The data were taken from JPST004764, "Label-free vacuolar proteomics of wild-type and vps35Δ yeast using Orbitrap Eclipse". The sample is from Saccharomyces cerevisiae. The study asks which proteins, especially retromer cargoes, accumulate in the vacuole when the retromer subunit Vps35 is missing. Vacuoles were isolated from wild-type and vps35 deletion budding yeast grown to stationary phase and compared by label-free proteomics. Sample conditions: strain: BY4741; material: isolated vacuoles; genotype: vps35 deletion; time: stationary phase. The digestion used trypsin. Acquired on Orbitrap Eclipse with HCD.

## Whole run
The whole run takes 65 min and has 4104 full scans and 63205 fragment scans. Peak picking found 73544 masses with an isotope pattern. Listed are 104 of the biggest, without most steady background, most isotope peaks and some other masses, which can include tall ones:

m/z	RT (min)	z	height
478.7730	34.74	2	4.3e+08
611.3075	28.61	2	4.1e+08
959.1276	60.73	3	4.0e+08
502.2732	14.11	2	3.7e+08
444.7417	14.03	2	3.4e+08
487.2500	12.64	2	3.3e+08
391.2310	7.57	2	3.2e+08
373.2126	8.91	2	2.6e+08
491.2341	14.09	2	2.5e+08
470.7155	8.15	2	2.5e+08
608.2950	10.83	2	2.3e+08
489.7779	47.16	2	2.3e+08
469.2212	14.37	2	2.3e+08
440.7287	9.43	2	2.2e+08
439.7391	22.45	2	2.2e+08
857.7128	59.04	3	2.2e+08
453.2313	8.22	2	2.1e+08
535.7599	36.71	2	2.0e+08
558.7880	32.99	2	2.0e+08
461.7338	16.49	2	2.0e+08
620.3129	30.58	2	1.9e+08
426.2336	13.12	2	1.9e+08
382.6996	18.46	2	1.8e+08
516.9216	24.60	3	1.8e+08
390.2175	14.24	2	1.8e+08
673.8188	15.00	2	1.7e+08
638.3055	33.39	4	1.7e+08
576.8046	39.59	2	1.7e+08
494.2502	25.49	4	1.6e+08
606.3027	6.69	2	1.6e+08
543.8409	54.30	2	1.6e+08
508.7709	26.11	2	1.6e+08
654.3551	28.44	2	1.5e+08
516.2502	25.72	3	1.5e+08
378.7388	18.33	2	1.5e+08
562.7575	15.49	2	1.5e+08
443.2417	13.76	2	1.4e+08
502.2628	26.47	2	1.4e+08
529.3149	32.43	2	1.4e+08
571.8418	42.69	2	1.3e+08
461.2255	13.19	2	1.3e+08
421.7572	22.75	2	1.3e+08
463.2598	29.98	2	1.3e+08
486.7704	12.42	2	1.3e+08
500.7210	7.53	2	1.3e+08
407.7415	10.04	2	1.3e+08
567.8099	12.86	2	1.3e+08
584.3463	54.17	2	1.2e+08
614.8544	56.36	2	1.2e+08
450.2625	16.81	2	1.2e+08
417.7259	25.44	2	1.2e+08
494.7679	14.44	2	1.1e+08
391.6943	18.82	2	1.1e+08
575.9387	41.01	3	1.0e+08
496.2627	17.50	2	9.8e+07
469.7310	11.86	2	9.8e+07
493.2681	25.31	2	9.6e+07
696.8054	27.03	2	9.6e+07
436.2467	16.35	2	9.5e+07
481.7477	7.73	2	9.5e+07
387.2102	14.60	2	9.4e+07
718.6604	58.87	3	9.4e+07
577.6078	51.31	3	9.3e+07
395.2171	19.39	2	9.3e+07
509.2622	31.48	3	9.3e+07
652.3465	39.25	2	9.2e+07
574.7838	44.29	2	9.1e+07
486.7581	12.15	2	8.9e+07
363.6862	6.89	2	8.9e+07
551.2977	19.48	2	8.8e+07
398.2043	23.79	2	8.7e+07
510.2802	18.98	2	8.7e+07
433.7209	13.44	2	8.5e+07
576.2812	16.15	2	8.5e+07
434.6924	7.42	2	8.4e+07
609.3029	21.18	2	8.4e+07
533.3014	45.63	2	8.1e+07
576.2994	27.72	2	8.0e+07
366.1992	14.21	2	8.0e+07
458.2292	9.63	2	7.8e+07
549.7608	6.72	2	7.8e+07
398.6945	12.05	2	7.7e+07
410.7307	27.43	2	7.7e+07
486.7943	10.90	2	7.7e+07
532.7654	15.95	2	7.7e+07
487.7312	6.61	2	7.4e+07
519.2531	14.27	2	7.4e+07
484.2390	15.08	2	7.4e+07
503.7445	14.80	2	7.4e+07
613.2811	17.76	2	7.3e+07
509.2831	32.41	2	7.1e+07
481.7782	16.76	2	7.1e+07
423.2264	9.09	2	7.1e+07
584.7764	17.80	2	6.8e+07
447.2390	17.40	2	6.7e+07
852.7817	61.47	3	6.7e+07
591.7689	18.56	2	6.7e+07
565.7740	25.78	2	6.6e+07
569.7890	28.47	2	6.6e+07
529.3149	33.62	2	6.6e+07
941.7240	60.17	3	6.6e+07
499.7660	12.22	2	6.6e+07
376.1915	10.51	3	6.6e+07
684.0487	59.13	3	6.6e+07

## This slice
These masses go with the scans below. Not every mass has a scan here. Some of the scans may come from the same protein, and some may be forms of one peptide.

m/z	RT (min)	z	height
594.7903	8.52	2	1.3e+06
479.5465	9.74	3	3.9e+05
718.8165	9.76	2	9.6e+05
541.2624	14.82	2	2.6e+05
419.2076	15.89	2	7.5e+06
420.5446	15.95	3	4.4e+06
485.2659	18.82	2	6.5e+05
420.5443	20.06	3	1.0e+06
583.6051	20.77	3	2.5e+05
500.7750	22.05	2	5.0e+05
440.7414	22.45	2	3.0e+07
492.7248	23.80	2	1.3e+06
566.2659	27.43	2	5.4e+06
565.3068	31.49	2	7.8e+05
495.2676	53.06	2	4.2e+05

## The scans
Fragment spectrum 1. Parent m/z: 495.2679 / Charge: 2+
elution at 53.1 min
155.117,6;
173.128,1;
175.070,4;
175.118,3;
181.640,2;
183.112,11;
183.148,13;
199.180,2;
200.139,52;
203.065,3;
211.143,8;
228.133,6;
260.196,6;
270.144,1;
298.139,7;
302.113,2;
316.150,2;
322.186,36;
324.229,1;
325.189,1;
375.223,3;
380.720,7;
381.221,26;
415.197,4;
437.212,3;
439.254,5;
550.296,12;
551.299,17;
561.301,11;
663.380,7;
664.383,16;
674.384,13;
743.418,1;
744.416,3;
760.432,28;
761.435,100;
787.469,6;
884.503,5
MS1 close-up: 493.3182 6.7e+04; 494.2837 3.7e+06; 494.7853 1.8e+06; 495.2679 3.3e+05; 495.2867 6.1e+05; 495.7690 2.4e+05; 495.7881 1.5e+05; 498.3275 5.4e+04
First choice: DSLLWDLK [0.90]
Fragment assignments:
- 674.384: y(5)
- 561.301: y(4)
- 298.139: b(3)-H2O
- 787.469: y(6)
- 260.196: y(2)
- 175.070: a(2)
- 203.065: b(2)
- 375.223: y(3)
- 316.150: b(3)
Apparently also in the isolation window: NLPLLDFR [z=2] - y(1) 175.118, b(2) 228.133, y(2) 322.186, y(3) 437.212, y(4) 550.296, y(5) 663.380, y(6) 760.432

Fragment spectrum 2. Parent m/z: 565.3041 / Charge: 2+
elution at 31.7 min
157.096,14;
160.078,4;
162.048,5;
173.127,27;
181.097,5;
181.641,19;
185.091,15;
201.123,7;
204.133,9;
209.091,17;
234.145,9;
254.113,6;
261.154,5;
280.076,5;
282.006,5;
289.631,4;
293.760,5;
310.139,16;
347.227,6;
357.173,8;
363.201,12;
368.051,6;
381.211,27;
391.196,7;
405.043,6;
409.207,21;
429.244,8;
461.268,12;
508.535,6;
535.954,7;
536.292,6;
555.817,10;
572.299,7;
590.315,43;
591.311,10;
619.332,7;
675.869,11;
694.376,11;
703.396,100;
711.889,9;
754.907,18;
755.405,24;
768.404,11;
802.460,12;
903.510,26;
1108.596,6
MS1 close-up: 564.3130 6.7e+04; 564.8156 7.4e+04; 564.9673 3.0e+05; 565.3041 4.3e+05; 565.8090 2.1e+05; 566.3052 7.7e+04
First choice: EPTVLENLSK [0.90]
Fragment assignments:
- 703.396: y(6)
- 590.315: y(5)
- 173.127: internal TV-CO
- 903.510: y(8)
- 409.207: b(4)-H2O
- 209.091: b(2)-H2O
- 310.139: b(3)-H2O
- 802.460: y(7)
- 461.268: y(4)
- 234.145: y(2)
- 357.173: internal LEN
- 572.299: y(5)-H2O
- 201.123: internal TV
- 347.227: y(3)

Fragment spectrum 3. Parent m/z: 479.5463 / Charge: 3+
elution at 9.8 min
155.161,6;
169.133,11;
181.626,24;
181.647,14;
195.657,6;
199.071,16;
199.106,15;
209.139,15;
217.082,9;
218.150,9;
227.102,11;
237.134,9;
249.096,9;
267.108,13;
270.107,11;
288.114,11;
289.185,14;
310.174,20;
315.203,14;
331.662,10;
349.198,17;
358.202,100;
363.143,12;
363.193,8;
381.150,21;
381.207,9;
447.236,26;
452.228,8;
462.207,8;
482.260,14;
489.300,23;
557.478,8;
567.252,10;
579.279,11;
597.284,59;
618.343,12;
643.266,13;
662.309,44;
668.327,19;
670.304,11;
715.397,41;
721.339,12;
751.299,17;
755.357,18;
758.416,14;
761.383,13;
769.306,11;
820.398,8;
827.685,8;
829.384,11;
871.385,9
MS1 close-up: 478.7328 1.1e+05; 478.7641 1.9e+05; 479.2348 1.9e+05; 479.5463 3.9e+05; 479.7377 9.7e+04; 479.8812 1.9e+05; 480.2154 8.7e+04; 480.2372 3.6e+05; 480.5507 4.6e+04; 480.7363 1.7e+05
First choice: EHNVSDSADTAYK [0.99]
Fragment assignments:
- 597.284: y(5)
- 381.150: b(3)
- 310.174: y(2)
- 668.327: y(6)
- 755.357: y(7)
- 751.299: b(7)-H2O
- 482.260: y(4)
- 267.108: b(2)
- 363.143: b(3)-H2O
- 579.279: y(5)-H2O
- 769.306: b(7)
- 567.252: b(5)
- 381.207: y(3)
- 249.096: b(2)-H2O
- 462.207: b(4)-H2O

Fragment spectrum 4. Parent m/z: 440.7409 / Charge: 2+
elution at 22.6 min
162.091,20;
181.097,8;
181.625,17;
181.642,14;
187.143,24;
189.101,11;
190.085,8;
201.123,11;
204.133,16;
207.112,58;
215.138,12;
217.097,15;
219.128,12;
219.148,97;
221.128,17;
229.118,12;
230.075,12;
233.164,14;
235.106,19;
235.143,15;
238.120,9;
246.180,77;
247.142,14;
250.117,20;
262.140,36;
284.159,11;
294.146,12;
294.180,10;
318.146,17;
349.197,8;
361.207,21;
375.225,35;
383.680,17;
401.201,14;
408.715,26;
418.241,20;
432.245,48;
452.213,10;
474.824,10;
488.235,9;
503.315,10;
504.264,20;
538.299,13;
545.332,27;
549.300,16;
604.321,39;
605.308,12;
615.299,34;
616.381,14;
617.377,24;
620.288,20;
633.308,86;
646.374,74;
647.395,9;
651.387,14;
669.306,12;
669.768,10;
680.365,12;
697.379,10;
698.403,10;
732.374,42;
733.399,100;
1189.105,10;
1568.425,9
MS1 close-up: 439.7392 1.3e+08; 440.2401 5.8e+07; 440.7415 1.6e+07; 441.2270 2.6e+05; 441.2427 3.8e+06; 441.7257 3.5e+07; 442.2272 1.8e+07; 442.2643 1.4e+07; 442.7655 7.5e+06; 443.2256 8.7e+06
First choice: FSTIADVK [0.99]
Fragment assignments:
- 733.399: y(7)
- 246.180: y(2)
- 646.374: y(6)
- 207.112: a(2)
- 432.245: y(4)
- 545.332: y(5)
- 361.207: y(3)
- 235.106: b(2)
- 318.146: b(3)-H2O
- 217.097: b(2)-H2O
- 401.201: internal TIAD

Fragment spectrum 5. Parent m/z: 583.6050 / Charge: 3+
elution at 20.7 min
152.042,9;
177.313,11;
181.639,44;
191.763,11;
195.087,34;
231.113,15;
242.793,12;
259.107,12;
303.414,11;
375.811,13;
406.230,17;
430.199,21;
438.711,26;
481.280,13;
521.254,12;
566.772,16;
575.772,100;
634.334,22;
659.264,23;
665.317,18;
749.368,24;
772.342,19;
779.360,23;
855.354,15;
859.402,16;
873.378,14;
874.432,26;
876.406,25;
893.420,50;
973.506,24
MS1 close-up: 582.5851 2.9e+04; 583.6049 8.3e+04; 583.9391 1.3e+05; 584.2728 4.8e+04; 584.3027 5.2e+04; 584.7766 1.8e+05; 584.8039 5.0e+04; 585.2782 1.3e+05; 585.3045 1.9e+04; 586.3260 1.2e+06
First choice: C[Carbamidomethyl]VHDFITPNSNTSTR [0.90]
Fragment assignments:
- 438.711: y(8)^2
- 876.406: y(8)
- 659.264: b(5)
- 779.360: y(7)
- 430.199: y(8)-NH3^2
- 772.342: b(6)
- 665.317: y(6)
- 859.402: y(8)-NH3
- 873.378: b(7)

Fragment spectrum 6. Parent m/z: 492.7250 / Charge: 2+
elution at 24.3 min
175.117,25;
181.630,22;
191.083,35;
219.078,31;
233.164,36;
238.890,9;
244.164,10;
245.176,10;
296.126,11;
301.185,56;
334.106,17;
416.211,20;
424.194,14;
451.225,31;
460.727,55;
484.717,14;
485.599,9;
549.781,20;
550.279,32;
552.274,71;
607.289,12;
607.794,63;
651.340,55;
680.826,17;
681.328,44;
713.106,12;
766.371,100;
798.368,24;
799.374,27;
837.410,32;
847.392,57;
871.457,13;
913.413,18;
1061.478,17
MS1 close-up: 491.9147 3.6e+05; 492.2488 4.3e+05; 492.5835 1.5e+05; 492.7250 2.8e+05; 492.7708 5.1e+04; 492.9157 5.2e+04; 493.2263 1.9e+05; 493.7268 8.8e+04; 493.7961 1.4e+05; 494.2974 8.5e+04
First choice: M[Oxidation]ADVTFER [0.99]
Fragment assignments:
- 766.371: y(6)
- 552.274: y(4)
- 651.340: y(5)
- 460.727: prec-CH4SO^2
- 191.083: a(2)
- 837.410: y(7)
- 219.078: b(2)
- 451.225: y(3)
- 175.117: y(1)
- 334.106: b(3)

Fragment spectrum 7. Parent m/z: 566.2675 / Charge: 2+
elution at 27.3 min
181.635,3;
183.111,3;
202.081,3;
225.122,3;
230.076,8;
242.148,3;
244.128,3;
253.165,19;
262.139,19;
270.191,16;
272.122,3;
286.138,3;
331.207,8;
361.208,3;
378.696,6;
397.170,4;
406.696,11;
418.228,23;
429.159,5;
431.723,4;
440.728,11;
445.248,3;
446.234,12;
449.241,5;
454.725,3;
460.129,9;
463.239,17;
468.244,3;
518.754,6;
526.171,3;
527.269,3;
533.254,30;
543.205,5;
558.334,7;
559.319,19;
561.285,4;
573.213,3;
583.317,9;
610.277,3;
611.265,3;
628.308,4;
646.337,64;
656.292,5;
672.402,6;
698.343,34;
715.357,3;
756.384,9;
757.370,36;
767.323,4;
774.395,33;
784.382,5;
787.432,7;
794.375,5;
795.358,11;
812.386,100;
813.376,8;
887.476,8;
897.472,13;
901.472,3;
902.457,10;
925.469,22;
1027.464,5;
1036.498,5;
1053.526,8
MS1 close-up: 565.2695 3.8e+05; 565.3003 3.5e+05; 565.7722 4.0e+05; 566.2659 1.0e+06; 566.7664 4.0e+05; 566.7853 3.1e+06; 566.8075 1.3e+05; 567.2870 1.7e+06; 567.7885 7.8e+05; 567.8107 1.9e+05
First choice: NDDDIIN[Deamidated]GVR [0.90]
Fragment assignments:
- 559.319: y(5)
- 446.234: y(4)
- 902.457: y(8)
- 460.129: b(4)
- 230.076: b(2)
- 331.207: y(3)
- 787.432: y(7)
- 672.402: y(6)
- 202.081: a(2)
- 573.213: b(5)

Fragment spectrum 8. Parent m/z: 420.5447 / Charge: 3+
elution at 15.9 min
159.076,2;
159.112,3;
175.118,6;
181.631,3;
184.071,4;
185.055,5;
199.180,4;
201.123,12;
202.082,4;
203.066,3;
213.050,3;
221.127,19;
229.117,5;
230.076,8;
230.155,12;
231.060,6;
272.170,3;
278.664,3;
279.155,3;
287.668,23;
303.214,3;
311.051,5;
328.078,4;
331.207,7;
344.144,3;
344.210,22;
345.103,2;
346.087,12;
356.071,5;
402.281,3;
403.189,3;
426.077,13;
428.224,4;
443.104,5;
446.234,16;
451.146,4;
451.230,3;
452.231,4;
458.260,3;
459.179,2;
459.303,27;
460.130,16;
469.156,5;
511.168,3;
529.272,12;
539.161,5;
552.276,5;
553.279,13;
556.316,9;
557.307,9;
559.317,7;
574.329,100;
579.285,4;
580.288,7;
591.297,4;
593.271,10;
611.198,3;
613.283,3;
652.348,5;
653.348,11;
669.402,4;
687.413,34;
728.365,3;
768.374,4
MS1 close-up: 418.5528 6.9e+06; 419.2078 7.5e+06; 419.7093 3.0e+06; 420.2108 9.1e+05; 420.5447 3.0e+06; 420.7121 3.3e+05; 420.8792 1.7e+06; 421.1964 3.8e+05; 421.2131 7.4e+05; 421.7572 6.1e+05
Against scan 7, the neutral mass is about 128.09 Da heavier. The peaks in common include that scan's b(2) and b(4). Shifted by that mass: that scan's y(3) to 459.303 (y(4) here), y(4) to 574.329 (y(5) here), y(5) to 687.413 (y(6) here).
First choice: NDDDIIN[Deamidated]GVRK [0.99]
Fragment assignments:
- 574.329: y(5)
- 687.413: y(6)
- 459.303: y(4)
- 287.668: y(5)^2
- 344.210: y(6)^2
- 460.130: b(4)
- 230.155: y(4)^2
- 201.123: internal DI-CO
- 346.087: internal DDD
- 557.307: y(5)-NH3
- 230.076: b(2)
- 231.060: internal DD
- 443.104: b(4)-NH3
- 229.117: internal DI
- 202.082: a(2)
- 428.224: internal N[Deamidated]GVR
- 328.078: b(3)-NH3
- 458.260: y(8)^2
- 344.144: internal DDI
- 279.155: y(5)-NH3^2
- 203.066: internal DD-CO
- 402.281: y(3)
- 303.214: y(2)
- 213.050: b(2)-NH3
- 345.103: b(3)

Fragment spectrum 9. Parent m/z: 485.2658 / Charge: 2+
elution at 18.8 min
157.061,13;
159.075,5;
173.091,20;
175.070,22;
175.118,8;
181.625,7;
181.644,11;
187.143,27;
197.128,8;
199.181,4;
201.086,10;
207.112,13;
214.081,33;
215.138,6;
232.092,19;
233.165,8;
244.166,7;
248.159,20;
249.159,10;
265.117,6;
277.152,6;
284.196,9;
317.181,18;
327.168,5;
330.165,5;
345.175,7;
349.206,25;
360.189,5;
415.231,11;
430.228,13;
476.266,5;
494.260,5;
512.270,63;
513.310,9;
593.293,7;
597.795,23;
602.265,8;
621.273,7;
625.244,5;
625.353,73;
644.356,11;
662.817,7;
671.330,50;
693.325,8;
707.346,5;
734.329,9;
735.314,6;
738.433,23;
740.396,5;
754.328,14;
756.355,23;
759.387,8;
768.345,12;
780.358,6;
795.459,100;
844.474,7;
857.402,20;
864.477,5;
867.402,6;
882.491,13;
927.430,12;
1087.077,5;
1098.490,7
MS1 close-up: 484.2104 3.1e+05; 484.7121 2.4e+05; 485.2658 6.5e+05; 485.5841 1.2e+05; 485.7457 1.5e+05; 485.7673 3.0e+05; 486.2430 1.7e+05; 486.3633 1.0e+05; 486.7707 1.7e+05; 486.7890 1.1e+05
First choice: SSGLIYTTK [0.99]
Fragment assignments:
- 795.459: y(7)
- 625.353: y(5)
- 512.270: y(4)
- 214.081: b(3)-H2O
- 349.206: y(3)
- 738.433: y(6)
- 175.070: b(2)
- 248.159: y(2)
- 232.092: b(3)
- 317.181: a(4)
- 157.061: b(2)-H2O
- 882.491: y(8)
- 249.159: internal IY-CO
- 284.196: internal GLI
- 345.175: b(4)
- 265.117: internal YT
- 277.152: internal IY
- 327.168: b(4)-H2O
- 864.477: y(8)-H2O
- 494.260: y(4)-H2O

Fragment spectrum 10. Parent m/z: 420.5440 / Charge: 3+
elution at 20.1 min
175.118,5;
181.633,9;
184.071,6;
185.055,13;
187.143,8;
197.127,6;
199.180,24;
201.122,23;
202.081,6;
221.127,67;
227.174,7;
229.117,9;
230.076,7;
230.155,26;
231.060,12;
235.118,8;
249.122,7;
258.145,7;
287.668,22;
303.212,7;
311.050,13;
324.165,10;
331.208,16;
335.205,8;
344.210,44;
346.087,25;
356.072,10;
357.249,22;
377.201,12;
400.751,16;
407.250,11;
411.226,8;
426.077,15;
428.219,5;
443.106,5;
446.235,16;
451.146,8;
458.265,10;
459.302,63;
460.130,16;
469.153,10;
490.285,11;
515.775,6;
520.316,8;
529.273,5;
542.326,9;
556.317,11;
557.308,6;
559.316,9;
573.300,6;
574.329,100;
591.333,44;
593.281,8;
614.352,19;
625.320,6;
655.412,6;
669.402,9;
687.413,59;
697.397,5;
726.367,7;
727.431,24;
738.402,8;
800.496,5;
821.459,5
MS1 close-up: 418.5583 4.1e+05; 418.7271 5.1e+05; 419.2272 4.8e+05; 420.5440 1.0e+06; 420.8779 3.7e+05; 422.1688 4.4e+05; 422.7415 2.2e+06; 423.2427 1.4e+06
The same precursor as scan 8, but 4 min later. The peaks in common include that scan's y(2), y(4), y(4)^2, y(5), y(5)^2, y(6), y(6)^2 and y(8)^2.
First choice: NDDDIIN[Deamidated]GVRK [0.99]
Fragment assignments:
- 574.329: y(5)
- 459.302: y(4)
- 687.413: y(6)
- 344.210: y(6)^2
- 230.155: y(4)^2
- 346.087: internal DDD
- 199.180: internal II-CO
- 201.122: internal DI-CO
- 287.668: y(5)^2
- 460.130: b(4)
- 400.751: y(7)^2
- 231.060: internal DD
- 458.265: y(8)^2
- 229.117: internal DI
- 227.174: internal II
- 303.212: y(2)
- 230.076: b(2)
- 202.081: a(2)
- 515.775: y(9)^2
- 800.496: y(7)
- 443.106: b(4)-NH3

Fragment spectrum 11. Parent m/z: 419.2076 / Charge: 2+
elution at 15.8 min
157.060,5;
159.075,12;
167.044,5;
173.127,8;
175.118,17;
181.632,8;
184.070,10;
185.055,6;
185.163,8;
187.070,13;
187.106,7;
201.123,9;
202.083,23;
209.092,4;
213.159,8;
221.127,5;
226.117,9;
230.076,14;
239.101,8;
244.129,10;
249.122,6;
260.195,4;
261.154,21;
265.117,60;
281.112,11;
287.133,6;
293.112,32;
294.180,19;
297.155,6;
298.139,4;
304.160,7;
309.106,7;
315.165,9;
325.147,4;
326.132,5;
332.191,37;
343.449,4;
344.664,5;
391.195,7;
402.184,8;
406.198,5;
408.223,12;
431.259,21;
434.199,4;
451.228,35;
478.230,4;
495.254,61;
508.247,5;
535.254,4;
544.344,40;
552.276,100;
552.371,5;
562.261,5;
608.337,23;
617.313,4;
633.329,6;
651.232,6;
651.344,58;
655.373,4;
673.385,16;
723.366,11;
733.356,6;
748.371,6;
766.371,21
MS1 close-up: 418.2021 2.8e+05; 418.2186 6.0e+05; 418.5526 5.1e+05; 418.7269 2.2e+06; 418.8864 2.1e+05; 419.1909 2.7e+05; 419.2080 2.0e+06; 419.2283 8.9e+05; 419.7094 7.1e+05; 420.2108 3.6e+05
Against scan 6, the neutral mass is about 147.03 Da lighter. The peaks in common include scan 6's y(1), y(3), y(4), y(5) and y(6). Shifted by that mass: that scan's b(3) to 187.070 (b(2) here).
First choice: ADVTFER [0.99]
Fragment assignments:
- 552.276: y(4)
- 651.344: y(5)
- 451.228: y(3)
- 766.371: y(6)
- 175.118: y(1)
- 187.070: b(2)
- 159.075: a(2)
- 304.160: y(2)
- 287.133: y(2)-NH3
- 633.329: y(5)-H2O
- 535.254: y(4)-NH3
- 434.199: y(3)-NH3

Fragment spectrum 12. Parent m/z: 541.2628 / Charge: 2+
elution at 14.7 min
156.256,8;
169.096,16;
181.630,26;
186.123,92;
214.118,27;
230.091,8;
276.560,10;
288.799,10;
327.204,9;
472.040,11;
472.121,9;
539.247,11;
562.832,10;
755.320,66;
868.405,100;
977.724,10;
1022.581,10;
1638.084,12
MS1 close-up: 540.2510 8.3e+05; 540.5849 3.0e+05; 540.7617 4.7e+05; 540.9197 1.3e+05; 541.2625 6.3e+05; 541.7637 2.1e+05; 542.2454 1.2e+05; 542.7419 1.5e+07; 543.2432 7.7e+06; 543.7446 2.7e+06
First choice: NVISESSSMK [0.90]
Fragment assignments:
- 868.405: y(8)
- 186.123: a(2)
- 755.320: y(7)
- 214.118: b(2)
- 539.247: y(5)
- 327.204: b(3)

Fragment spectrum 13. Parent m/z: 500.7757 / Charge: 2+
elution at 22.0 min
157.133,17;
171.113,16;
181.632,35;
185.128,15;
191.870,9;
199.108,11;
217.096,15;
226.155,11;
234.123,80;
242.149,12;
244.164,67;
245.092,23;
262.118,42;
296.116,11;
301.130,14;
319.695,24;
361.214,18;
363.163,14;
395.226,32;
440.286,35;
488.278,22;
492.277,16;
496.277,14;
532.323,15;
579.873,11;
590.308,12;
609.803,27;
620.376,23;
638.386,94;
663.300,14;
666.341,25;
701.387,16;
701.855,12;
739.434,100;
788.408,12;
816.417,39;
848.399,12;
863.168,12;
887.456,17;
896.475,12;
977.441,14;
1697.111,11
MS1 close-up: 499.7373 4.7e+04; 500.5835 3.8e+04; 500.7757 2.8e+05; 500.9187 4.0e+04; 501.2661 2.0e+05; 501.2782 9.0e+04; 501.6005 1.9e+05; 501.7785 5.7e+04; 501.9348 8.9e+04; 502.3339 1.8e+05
First choice: NFTPTPVPK [0.98]
Fragment assignments:
- 739.434: y(7)
- 638.386: y(6)
- 234.123: a(2)
- 244.164: y(2)
- 262.118: b(2)
- 440.286: y(4)
- 395.226: internal PTPV
- 319.695: y(6)^2
- 620.376: y(6)-H2O
- 245.092: b(2)-NH3
- 361.214: y(7)-H2O^2
- 171.113: internal TP-CO
- 492.277: internal PTPVP
- 363.163: b(3)
- 199.108: internal TP
- 226.155: y(2)-H2O

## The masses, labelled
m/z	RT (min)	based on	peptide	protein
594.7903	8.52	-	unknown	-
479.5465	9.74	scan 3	EHNVSDSADTAYK	RTC1
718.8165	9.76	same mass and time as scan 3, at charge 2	EHNVSDSADTAYK	RTC1
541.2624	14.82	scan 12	NVISESSSMK	RTC1
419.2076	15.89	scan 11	ADVTFER	VAC8
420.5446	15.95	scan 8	NDDDIIN[Deamidated]GVRK	VAC8
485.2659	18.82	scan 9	SSGLIYTTK	RTC1
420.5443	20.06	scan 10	NDDDIIN[Deamidated]GVRK	VAC8
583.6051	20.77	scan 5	C[Carbamidomethyl]VHDFITPNSNTSTR	RTC1
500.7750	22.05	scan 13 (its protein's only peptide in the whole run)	NFTPTPVPK	ORC2 (rests on one peptide)
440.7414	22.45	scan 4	FSTIADVK	RTC1
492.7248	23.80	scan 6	M[Oxidation]ADVTFER	VAC8
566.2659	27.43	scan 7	NDDDIIN[Deamidated]GVR	VAC8
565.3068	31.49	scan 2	EPTVLENLSK	RTC1
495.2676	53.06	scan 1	DSLLWDLK	RTC1

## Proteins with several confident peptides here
- Scans 1, 2, 3, 4, 5, 9 and 12: 7 peptides of Restriction of telomere capping protein 1 (RTC1, Q08281). These scans cover residues 128-136, 177-191, 209-216, 522-531, 684-693, 714-726 and 878-885 of its 1341 residues.
- Scans 6, 7, 8, 10 and 11: 4 peptides of Vacuolar protein 8 (VAC8, P39968). These scans cover residues 505-523 of its 578 residues.